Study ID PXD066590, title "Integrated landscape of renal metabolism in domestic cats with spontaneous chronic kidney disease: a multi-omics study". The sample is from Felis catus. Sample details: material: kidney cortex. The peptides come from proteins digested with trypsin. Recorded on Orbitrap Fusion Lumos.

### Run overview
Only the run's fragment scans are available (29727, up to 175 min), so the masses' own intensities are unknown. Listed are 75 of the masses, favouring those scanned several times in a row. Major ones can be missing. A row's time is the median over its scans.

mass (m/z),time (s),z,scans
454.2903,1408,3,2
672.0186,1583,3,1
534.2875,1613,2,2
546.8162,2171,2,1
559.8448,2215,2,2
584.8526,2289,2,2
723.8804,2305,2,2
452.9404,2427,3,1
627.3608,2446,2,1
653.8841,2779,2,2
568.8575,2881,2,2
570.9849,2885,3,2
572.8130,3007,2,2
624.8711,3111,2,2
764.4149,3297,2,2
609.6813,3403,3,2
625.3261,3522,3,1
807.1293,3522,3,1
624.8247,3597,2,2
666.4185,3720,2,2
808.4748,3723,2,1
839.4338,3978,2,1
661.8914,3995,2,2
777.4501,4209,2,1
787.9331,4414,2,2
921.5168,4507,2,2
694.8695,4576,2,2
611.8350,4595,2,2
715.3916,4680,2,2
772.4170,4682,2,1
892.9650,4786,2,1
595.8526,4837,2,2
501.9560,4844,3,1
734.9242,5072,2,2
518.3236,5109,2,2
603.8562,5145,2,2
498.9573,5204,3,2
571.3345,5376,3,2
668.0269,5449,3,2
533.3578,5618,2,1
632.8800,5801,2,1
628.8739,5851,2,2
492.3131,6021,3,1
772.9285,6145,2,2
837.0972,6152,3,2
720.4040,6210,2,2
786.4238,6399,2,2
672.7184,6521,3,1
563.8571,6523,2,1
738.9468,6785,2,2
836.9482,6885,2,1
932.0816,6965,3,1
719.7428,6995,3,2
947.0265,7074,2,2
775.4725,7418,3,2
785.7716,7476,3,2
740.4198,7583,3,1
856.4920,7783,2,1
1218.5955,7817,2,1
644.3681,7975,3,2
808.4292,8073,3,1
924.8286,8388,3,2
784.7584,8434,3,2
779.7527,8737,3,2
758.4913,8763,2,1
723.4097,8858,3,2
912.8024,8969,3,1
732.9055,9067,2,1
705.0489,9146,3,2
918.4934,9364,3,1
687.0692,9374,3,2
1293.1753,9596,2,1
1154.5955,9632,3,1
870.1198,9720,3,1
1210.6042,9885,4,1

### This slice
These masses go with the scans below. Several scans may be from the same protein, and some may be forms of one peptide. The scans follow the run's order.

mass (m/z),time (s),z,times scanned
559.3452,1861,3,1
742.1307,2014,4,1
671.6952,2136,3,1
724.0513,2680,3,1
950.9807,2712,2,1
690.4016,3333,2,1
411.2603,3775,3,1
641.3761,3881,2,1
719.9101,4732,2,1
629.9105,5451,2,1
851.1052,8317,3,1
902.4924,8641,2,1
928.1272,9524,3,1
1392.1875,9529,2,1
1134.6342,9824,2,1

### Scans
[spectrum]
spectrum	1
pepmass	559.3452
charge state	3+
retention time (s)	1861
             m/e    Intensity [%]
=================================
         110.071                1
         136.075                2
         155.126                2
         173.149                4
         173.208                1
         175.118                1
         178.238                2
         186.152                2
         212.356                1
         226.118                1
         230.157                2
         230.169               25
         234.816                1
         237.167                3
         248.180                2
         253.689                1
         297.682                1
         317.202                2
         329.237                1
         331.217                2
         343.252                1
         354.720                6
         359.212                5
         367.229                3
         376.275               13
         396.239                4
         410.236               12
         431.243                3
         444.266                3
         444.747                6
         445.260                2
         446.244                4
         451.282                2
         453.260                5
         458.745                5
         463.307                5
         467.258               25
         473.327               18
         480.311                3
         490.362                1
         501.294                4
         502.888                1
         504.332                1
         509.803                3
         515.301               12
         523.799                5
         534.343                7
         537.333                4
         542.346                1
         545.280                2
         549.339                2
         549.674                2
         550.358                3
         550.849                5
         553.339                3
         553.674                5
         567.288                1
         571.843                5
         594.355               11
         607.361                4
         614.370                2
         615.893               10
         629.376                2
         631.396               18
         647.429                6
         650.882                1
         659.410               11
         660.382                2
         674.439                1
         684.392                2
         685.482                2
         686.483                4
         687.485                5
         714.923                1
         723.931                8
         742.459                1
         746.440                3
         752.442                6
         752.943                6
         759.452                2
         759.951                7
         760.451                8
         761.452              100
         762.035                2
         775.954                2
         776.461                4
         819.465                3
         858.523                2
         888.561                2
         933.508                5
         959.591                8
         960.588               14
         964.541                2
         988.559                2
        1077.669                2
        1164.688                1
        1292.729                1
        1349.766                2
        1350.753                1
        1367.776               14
Ranking:
1. [TMT6plex]-ESPK[TMT6plex]EIASK[TMT6plex] [0.99]
Source protein: Sorbitol dehydrogenase (SORD, A0ABI8A7R5)
Fragment matches: y1 (376.275); y2 (463.307); y3 (534.343); y4 (647.429); y7 2+ (615.893); y8 2+ (659.410); b1 (359.212); b2 (446.244); b5 2+ (515.301); b6 2+ (571.843); b7 2+ (607.361); b8 2+ (650.882); a1 (331.217); precursor-H2O 3+ (553.339); cleaved tag (230.169); precursor-H2O 3+ isotope (553.674)

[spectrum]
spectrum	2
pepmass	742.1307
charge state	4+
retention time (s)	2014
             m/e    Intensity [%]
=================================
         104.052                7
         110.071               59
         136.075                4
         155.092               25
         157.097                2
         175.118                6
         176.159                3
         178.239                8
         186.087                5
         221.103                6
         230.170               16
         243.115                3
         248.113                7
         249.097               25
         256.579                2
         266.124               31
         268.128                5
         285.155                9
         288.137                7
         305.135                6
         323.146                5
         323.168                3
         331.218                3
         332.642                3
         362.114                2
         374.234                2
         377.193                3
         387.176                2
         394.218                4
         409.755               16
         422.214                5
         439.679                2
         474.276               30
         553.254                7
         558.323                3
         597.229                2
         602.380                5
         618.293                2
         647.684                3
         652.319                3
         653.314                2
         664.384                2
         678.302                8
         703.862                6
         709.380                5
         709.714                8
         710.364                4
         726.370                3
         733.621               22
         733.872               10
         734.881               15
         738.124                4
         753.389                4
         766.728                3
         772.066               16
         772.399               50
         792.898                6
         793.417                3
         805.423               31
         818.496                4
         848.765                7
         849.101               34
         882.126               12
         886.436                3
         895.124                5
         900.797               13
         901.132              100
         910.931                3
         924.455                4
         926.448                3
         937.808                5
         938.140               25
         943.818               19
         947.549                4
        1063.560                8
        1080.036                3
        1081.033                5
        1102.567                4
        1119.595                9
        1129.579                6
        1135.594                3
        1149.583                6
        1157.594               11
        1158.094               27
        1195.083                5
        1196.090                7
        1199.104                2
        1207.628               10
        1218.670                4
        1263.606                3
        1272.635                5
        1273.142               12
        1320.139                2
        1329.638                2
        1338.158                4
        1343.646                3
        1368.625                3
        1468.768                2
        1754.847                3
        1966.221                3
Ranking:
1. HQGVMVGMGQK[TMT6plex]DSYVGDEAQSK[TMT6plex]R [0.99]
Source protein: Actin, cytoplasmic 1 (ACTB, A0ABI7WIJ4)
Fragment matches: y1 (175.118); y4 2+ (374.234); y5 (818.496); y5 2+ (409.755); y6 (947.549); y6 2+ (474.276); y8 (1119.595); y9 (1218.670); y11 (1468.768); y11 2+ (734.881); y13 3+ (647.684); y15 2+ (1063.560); y15 3+ (709.380); y17 2+ (1157.594); y17 3+ (772.066); y19 2+ (1272.635); y19 3+ (848.765); y21 3+ (900.797); b2 (266.124); b3 (323.146); b4 (422.214); b5 (553.254); b6 (652.319); b13 2+ (792.898); y3-NH3 (602.380); y8-NH3 (1102.567); y11-NH3 2+ (726.370); b2-H2O (248.113); b2-NH3 (249.097); b3-H2O (305.135); b5-H2O 2+ (268.128); a4 (394.218); QGV internal (285.155); GVM internal (288.137); immonium M (104.052); immonium H (110.071); immonium Y (136.075); cleaved tag (230.170); y15 3+ isotope (709.714); y17 2+ isotope (1158.094); y19 2+ isotope (1273.142)

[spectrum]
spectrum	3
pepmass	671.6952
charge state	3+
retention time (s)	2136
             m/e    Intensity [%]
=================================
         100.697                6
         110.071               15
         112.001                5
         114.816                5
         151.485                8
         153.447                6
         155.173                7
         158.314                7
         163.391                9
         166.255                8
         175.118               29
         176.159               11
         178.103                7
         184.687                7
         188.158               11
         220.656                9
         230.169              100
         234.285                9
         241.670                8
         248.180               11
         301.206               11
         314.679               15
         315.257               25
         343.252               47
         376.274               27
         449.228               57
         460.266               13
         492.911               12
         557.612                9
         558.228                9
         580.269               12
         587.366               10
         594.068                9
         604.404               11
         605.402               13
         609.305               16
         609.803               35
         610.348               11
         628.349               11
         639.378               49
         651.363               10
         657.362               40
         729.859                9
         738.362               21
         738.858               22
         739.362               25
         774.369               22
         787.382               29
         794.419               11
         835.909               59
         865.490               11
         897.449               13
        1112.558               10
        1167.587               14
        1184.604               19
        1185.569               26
Ranking:
1. [TMT6plex]-LPPPPAAAGDGPDRPAER [0.90]
Source protein: Uridine-cytidine kinase (UCKL1, A0ABI7WTJ9)
Fragment matches: y1 (175.118); y5 (628.349); y5 2+ (314.679); y8 (897.449); y8 2+ (449.228); y15 2+ (738.858); y15 3+ (492.911); y16 2+ (787.382); y17 2+ (835.909); y17 3+ (557.612); b1 (343.252); y15-H2O 2+ (729.859); a1 (315.257); cleaved tag (230.169); y15 2+ isotope (739.362)

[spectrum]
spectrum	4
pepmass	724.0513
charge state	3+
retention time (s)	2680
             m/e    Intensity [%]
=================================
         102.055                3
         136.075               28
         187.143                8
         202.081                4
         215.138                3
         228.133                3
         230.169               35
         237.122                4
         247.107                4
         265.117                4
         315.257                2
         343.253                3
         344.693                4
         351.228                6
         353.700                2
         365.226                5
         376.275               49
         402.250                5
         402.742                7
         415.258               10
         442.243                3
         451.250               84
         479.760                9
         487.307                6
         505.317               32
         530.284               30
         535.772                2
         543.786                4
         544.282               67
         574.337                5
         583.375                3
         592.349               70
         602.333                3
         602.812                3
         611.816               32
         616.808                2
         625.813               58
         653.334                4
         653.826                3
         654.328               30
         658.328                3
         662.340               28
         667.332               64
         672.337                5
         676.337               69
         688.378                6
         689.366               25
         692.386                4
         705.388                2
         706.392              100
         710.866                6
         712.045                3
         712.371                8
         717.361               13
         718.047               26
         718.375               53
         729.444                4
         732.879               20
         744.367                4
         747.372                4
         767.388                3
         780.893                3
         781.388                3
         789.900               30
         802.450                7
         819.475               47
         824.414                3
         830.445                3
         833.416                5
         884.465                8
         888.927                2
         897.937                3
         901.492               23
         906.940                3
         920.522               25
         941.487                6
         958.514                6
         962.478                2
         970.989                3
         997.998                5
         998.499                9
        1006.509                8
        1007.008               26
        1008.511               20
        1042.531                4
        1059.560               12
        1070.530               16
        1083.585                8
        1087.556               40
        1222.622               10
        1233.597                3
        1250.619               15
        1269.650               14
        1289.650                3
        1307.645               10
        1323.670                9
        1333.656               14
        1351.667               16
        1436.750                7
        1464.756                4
Ranking:
1. [TMT6plex]-LRTEGDGEYTLNSEK[TMT6plex] [0.99]
Source protein: Haptoglobin (E3UTY9)
Fragment matches: y1 (376.275); y2 (505.317); y3 (592.349); y4 (706.392); y4 2+ (353.700); y5 (819.475); y6 (920.522); y7 (1083.585); y9 (1269.650); b1 (343.253); b4 (729.444); b4 2+ (365.226); b6 (901.492); b6 2+ (451.250); b7 (958.514); b7 2+ (479.760); b8 (1087.556); b8 2+ (544.282); b9 (1250.619); b9 2+ (625.813); b10 (1351.667); b10 2+ (676.337); b11 (1464.756); b11 2+ (732.879); b12 2+ (789.900); b13 2+ (833.416); b14 2+ (897.937); y2-H2O (487.307); y3-H2O (574.337); y4-H2O (688.378); y4-NH3 (689.366); y4-H2O 2+ (344.693); y5-NH3 (802.450); b3-NH3 (583.375); b6-NH3 (884.465); b6-H2O 2+ (442.243); b7-NH3 (941.487); b8-NH3 (1070.530); b8-NH3 2+ (535.772); b9-NH3 (1233.597); b9-H2O 2+ (616.808); b10-H2O (1333.656); b10-H2O 2+ (667.332); b12-H2O 2+ (780.893); b12-NH3 2+ (781.388); b13-H2O 2+ (824.414); b14-H2O 2+ (888.927); a1 (315.257); a8 (1059.560); a9 (1222.622); a10 (1323.670); a11 (1436.750); precursor-H2O 3+ (718.047); precursor-NH3 3+ (718.375); TL-CO internal (187.143); NS internal (202.081); TL internal (215.138); LN internal (228.133); YT-CO internal (237.122); YT-H2O internal (247.107); YT internal (265.117); immonium E (102.055); immonium Y (136.075); cleaved tag (230.169)

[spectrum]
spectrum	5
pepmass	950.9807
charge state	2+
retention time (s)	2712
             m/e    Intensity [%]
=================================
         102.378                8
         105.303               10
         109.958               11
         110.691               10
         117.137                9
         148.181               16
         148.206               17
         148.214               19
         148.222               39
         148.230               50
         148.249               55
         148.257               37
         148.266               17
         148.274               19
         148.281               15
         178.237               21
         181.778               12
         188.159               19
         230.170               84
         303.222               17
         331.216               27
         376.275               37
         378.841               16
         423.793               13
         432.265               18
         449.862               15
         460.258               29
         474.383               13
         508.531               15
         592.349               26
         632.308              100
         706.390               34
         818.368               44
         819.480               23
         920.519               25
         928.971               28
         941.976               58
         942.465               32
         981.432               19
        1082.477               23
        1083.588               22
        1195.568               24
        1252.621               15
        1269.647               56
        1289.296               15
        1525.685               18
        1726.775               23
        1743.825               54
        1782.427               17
Against scan 4, the neutral mass is about 269.19 Da lighter. Shared peaks include scan 4's y1, y3, y4, y5, y6, y7 and y9. Shifted by that mass: that scan's b4 to 460.258 (b2 here), b6 to 632.308 (b4 here), b8 to 818.368 (b6 here), b9 to 981.432 (b7 here), b10 to 1082.477 (b8 here).
Ranking:
1. [TMT6plex]-TEGDGEYTLNSEK[TMT6plex] [0.99]
Source protein: Haptoglobin (E3UTY9)
Fragment matches: y1 (376.275); y3 (592.349); y4 (706.390); y5 (819.480); y6 (920.519); y7 (1083.588); y9 (1269.647); b1 (331.216); b2 (460.258); b4 (632.308); b6 (818.368); b7 (981.432); b8 (1082.477); b9 (1195.568); b12 (1525.685); y9-NH3 (1252.621); a1 (303.222); a2 (432.265); precursor-H2O 2+ (941.976); precursor-NH3 2+ (942.465); cleaved tag (230.170)

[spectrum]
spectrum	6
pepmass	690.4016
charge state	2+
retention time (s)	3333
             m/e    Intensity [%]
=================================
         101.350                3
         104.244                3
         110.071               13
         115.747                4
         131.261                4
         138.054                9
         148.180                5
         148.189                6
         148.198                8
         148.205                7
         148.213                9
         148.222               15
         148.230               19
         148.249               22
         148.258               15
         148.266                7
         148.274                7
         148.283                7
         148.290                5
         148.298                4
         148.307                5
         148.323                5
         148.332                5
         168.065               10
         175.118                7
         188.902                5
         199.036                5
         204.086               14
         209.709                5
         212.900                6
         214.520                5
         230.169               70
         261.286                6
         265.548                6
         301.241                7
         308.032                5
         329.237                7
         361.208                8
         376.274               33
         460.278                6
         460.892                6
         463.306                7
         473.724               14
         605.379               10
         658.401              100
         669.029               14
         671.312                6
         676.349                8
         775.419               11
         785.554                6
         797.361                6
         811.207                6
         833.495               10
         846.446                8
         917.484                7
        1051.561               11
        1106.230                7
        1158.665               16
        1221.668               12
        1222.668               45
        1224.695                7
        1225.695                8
Ranking:
1. [TMT6plex]-VSMEVAASK[TMT6plex] [0.99]
Source protein: Phospholipid/glycerol acyltransferase domain-containing protein (AGPAT3, A0ABI7XNE8)
Fragment matches: y1 (376.274); y2 (463.306); y4 (605.379); y6 (833.495); y8 (1051.561); b1 (329.237); b4 (676.349); b5 (775.419); b7 (917.484); a1 (301.241); cleaved tag (230.169)

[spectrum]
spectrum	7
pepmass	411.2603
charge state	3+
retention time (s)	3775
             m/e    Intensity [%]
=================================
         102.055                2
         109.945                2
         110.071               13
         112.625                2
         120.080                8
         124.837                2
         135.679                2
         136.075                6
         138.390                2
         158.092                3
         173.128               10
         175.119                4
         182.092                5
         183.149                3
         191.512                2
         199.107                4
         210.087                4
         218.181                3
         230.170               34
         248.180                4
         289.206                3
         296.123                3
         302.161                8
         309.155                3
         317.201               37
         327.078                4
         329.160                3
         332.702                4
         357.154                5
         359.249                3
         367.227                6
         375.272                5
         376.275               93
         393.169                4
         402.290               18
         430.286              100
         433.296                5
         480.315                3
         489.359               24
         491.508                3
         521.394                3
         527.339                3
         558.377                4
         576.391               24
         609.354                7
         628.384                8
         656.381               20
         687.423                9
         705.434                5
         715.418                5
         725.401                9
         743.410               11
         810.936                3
Ranking:
1. [TMT6plex]-SLPESLK[TMT6plex] [0.98]
Source protein: Glycine N-acyltransferase-like protein (GLYAT, A0ABI7YFY7)
Fragment matches: y1 (376.275); y2 (489.359); y3 (576.391); y4 (705.434); b1 (317.201); b2 (430.286); b3 (527.339); b4 (656.381); b5 (743.410); y1-NH3 (359.249); y3-H2O (558.377); y4-H2O (687.423); b5-H2O (725.401); a1 (289.206); a2 (402.290); a4 (628.384); a5 (715.418); immonium E (102.055); cleaved tag (230.170)

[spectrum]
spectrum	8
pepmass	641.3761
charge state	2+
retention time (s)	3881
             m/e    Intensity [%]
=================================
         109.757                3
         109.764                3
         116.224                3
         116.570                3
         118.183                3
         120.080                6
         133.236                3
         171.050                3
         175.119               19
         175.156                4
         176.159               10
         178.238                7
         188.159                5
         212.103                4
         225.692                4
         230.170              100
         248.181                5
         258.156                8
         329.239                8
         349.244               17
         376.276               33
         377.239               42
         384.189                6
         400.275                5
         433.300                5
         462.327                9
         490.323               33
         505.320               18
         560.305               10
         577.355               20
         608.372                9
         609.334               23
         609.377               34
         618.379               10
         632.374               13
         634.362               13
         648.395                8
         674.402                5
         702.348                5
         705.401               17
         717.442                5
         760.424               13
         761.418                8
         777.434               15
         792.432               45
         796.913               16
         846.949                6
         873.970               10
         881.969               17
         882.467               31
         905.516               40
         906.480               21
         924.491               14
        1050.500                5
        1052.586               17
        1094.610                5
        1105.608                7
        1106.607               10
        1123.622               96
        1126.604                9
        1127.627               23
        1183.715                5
Ranking: unidentified

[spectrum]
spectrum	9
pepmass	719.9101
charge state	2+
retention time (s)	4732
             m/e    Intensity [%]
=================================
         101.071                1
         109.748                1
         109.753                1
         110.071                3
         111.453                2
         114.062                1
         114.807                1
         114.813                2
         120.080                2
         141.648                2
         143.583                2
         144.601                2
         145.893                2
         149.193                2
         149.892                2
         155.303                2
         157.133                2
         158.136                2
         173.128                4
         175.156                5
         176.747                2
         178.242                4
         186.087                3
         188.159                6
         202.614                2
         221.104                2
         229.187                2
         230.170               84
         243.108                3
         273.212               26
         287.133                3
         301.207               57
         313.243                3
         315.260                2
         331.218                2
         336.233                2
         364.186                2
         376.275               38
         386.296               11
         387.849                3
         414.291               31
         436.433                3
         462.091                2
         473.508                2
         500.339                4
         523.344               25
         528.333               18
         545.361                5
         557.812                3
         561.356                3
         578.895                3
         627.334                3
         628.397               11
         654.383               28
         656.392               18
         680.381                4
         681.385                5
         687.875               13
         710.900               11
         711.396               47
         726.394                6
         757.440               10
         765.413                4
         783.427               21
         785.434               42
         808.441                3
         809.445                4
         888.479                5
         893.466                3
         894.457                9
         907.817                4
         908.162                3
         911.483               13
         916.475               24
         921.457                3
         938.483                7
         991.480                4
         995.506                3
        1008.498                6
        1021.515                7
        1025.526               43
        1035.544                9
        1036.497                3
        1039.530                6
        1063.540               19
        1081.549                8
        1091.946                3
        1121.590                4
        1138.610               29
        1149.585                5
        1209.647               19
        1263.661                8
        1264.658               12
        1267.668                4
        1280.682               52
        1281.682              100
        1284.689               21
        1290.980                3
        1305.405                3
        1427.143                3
Ranking:
1. [TMT6plex]-AINQEMFK[TMT6plex] [0.99]
Source protein: Glycine N-acyltransferase-like protein (GLYAT, A0ABI7YFY7)
Fragment matches: y1 (376.275); y2 (523.344); y3 (654.383); y4 (783.427); y5 (911.483); y6 (1025.526); y7 (1138.610); b1 (301.207); b2 (414.291); b3 (528.333); b4 (656.392); b5 (785.434); b6 (916.475); b7 (1063.540); y4-H2O (765.413); y5-H2O (893.466); y5-NH3 (894.457); y6-NH3 (1008.498); y7-NH3 (1121.590); a1 (273.212); a2 (386.296); a3 (500.339); a4 (628.397); a5 (757.440); a6 (888.479); a7 (1035.544); precursor-H2O 2+ (710.900); precursor-NH3 2+ (711.396); NQ internal (243.108); immonium Q (101.071); immonium F (120.080); cleaved tag (230.170)

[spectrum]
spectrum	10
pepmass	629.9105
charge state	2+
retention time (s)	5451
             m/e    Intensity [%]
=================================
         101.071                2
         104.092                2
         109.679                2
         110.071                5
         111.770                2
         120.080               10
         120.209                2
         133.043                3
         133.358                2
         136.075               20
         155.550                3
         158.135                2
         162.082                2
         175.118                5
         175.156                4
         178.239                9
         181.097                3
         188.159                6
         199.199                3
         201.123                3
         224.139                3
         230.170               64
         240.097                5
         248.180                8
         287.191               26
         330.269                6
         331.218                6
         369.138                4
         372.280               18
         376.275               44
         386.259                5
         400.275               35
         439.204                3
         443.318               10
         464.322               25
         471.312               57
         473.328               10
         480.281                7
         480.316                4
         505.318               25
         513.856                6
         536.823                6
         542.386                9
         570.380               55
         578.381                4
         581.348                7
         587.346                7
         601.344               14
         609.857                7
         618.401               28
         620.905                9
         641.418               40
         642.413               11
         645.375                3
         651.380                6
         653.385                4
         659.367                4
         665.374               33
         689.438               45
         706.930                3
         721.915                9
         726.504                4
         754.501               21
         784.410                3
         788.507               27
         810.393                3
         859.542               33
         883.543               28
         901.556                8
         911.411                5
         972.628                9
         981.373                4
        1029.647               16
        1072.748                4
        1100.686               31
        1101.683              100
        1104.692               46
Ranking:
1. [TMT6plex]-GLAVALEK[TMT6plex] [0.99]
Source protein: Glutathione hydrolase (GGT1, A0ABI7Z0N0)
Fragment matches: y1 (376.275); y2 (505.318); y3 (618.401); y4 (689.438); y5 (788.507); y6 (859.542); y7 (972.628); b1 (287.191); b2 (400.275); b3 (471.312); b4 (570.380); b5 (641.418); b6 (754.501); b7 (883.543); a2 (372.280); a3 (443.318); a4 (542.386); a6 (726.504); precursor-H2O 2+ (620.905); cleaved tag (230.170)

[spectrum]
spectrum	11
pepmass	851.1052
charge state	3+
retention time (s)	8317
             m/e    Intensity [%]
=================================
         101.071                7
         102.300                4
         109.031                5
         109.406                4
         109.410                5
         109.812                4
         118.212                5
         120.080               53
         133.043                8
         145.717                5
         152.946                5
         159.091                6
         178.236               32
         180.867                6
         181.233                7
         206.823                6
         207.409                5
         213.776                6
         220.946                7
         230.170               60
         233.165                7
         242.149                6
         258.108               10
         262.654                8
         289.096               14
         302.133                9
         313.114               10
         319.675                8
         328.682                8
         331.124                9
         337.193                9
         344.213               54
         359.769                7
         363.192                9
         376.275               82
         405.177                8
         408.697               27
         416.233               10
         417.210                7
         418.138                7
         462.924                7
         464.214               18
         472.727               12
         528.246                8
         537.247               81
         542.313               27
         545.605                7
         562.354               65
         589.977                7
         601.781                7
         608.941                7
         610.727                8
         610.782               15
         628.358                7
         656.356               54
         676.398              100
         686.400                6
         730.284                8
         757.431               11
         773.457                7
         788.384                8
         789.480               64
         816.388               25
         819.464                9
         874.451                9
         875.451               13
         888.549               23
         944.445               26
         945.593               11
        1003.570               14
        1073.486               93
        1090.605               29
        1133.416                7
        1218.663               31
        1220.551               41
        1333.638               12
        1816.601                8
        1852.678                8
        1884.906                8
Ranking:
1. [TMT6plex]-NPTNC[Carbamidomethyl]QEFLGASDVINWK[TMT6plex] [0.99]
Source protein: Glycine N-acyltransferase-like protein (GLYAT, A0ABI7YFY7)
Fragment matches: y1 (376.275); y2 (562.354); y3 (676.398); y4 (789.480); y5 (888.549); y6 (1003.570); y7 (1090.605); y9 (1218.663); b1 (344.213); b3 (542.313); b4 (656.356); b5 (816.388); b6 (944.445); b7 (1073.486); b8 (1220.551); b9 (1333.638); a4 (628.358); LGA internal (242.149); QE internal (258.108); C[Carbamidomethyl]Q internal (289.096); SDV internal (302.133); GASD internal (331.124); QEF internal (405.177); C[Carbamidomethyl]QE internal (418.138); PTNC[Carbamidomethyl]QE internal (730.284); immonium Q (101.071); immonium F (120.080); immonium C(cam) (133.043); immonium W (159.091); cleaved tag (230.170)

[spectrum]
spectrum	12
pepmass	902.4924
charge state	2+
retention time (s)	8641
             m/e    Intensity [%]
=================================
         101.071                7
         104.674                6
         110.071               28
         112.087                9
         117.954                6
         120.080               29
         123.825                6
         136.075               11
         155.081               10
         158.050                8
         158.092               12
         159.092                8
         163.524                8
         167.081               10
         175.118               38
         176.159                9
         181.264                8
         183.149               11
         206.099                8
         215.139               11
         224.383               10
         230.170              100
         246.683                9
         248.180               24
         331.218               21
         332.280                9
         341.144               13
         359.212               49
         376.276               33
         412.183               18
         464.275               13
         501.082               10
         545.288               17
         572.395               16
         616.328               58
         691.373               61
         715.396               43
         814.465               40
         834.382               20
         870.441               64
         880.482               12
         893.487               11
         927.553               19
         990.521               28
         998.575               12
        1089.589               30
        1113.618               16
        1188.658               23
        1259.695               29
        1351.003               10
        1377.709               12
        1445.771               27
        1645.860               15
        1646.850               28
Ranking:
1. [TMT6plex]-EWAVVLADTAVTSGR [0.99]
Source protein: B30.2/SPRY domain-containing protein (SPRYD4, A0ABI7XBX6)
Fragment matches: y1 (175.118); y7 (691.373); y10 (990.521); y11 (1089.589); y12 (1188.658); y13 (1259.695); y14 (1445.771); b1 (359.212); b2 (545.288); b3 (616.328); b4 (715.396); b5 (814.465); b6 (927.553); b8 (1113.618); y1-NH3 (158.092); a1 (331.218); precursor-H2O 2+ (893.487); immonium R-NH3 (112.087); immonium W (159.092); cleaved tag (230.170)

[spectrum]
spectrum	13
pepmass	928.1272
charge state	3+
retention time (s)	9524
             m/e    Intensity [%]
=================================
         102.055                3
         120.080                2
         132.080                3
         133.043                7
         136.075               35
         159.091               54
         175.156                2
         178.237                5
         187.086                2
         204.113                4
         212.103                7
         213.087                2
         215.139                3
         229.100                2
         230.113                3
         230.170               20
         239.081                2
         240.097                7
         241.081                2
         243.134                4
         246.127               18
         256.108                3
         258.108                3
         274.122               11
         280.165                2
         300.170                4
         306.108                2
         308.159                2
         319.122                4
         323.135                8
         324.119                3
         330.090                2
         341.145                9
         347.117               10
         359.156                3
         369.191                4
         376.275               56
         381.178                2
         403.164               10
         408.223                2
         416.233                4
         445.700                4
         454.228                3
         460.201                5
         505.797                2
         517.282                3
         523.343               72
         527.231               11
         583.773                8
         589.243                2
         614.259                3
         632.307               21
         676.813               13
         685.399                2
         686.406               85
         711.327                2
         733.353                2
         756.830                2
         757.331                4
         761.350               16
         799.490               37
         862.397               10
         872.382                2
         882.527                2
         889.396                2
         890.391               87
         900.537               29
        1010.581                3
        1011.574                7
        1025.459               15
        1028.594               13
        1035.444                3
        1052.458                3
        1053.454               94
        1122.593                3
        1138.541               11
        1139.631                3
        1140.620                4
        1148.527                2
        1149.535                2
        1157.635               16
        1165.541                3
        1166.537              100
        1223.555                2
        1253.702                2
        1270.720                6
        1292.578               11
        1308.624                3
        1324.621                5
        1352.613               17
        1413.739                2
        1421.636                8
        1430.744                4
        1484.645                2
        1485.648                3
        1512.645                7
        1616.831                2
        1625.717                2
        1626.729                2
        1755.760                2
Ranking:
1. [TMT6plex]-GETDEEYLWC[Carbamidomethyl]IEQTLYFK[TMT6plex] [0.99]
Source protein: S-adenosyl-L-homocysteine hydrolase NAD binding domain-containing protein (AHCY, A0ABI7Z0G6)
Fragment matches: y1 (376.275); y2 (523.343); y3 (686.406); y4 (799.490); y5 (900.537); y6 (1028.594); y7 (1157.635); y8 (1270.720); y9 (1430.744); y10 (1616.831); b2 (416.233); b3 (517.282); b4 (632.307); b5 (761.350); b6 (890.391); b7 (1053.454); b8 (1166.537); b9 (1352.613); b10 (1512.645); b11 (1625.717); y5-H2O (882.527); y6-H2O (1010.581); y6-NH3 (1011.574); y6-H2O 2+ (505.797); y7-H2O (1139.631); y7-NH3 (1140.620); y8-NH3 (1253.702); b6-H2O (872.382); b7-H2O (1035.444); b8-H2O (1148.527); a5 (733.353); a6 (862.397); a7 (1025.459); a8 (1138.541); a9 (1324.621); a10 (1484.645); QT-H2O internal (212.103); TL internal (215.139); QT internal (230.113); EQ-H2O internal (240.097); IE internal (243.134); C[Carbamidomethyl]I-CO internal (246.127); EQ internal (258.108); C[Carbamidomethyl]I internal (274.122); LW internal (300.170); WC[Carbamidomethyl]-CO internal (319.122); EQT-H2O internal (341.145); WC[Carbamidomethyl] internal (347.117); EQT internal (359.156); C[Carbamidomethyl]IE internal (403.164); LWC[Carbamidomethyl] internal (460.201); WC[Carbamidomethyl]IE internal (589.243); immonium E (102.055); immonium F (120.080); immonium C(cam) (133.043); immonium Y (136.075); immonium W (159.091); cleaved tag (230.170); b8-H2O isotope (1149.535); a10 isotope (1485.648); b11 isotope (1626.729)

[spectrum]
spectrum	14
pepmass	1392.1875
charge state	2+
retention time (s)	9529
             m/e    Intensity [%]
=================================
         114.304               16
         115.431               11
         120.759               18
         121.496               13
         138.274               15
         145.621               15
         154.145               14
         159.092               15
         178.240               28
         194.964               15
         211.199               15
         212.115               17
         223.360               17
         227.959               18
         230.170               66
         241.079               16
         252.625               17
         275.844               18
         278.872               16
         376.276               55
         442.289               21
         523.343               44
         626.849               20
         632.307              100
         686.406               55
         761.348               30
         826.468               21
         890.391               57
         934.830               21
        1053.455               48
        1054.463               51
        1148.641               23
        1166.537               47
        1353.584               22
Ranking:
1. [TMT6plex]-GETDEEYLWC[Carbamidomethyl]IEQTLYFK[TMT6plex] as its M+1 isotope [0.90]
Source protein: S-adenosyl-L-homocysteine hydrolase NAD binding domain-containing protein (AHCY, A0ABI7Z0G6)
Fragment matches: y1 (376.276); y2 (523.343); y3 (686.406); b4 (632.307); b5 (761.348); b6 (890.391); b7 (1053.455); b8 (1166.537); immonium W (159.092); cleaved tag (230.170); b7 isotope (1054.463)

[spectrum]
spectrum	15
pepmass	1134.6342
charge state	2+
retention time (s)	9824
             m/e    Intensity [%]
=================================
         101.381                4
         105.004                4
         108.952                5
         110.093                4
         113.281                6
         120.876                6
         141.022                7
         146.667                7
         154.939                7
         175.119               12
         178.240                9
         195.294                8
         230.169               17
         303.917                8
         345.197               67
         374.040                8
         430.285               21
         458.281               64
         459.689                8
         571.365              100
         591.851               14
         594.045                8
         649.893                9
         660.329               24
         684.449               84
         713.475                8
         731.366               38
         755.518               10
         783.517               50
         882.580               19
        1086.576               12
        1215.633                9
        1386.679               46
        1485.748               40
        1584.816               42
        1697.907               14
Ranking:
1. [TMT6plex]-DILIVVGNEIIEAPMAWR [0.99]
Source protein: Glycine amidinotransferase (GATM, A0ABI8A4C5)
Fragment matches: y1 (175.119); y5 (660.329); y6 (731.366); y9 (1086.576); y12 (1386.679); y13 (1485.748); y14 (1584.816); y15 (1697.907); b1 (345.197); b2 (458.281); b3 (571.365); b4 (684.449); b5 (783.517); b6 (882.580); a2 (430.285); a5 (755.518); cleaved tag (230.169)

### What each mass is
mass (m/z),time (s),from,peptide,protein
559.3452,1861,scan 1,[TMT6plex]-ESPK[TMT6plex]EIASK[TMT6plex],SORD
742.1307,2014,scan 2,HQGVMVGMGQK[TMT6plex]DSYVGDEAQSK[TMT6plex]R,ACTB
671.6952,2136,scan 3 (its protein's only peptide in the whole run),[TMT6plex]-LPPPPAAAGDGPDRPAER,UCKL1 (rests on one peptide)
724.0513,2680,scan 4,[TMT6plex]-LRTEGDGEYTLNSEK[TMT6plex],Haptoglobin (E3UTY9)
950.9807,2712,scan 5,[TMT6plex]-TEGDGEYTLNSEK[TMT6plex],Haptoglobin (E3UTY9)
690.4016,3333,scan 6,[TMT6plex]-VSMEVAASK[TMT6plex],AGPAT3
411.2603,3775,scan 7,[TMT6plex]-SLPESLK[TMT6plex],GLYAT
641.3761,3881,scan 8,unlabelled,-
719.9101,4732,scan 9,[TMT6plex]-AINQEMFK[TMT6plex],GLYAT
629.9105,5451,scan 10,[TMT6plex]-GLAVALEK[TMT6plex],GGT1
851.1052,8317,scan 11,[TMT6plex]-NPTNC[Carbamidomethyl]QEFLGASDVINWK[TMT6plex],GLYAT
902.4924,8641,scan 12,[TMT6plex]-EWAVVLADTAVTSGR,SPRYD4
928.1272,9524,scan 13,[TMT6plex]-GETDEEYLWC[Carbamidomethyl]IEQTLYFK[TMT6plex],AHCY
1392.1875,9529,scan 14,[TMT6plex]-GETDEEYLWC[Carbamidomethyl]IEQTLYFK[TMT6plex] as its M+1 isotope,AHCY
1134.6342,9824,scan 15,[TMT6plex]-DILIVVGNEIIEAPMAWR,GATM

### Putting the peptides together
- Scans 4 and 5: 2 peptides of Haptoglobin (E3UTY9). These scans cover residues 58-72 of its 347 residues.
- Scans 7, 9 and 11: 3 peptides of Glycine N-acyltransferase-like protein (GLYAT, A0ABI7YFY7). These scans cover residues 20-26, 81-98 and 161-168 of its 295 residues.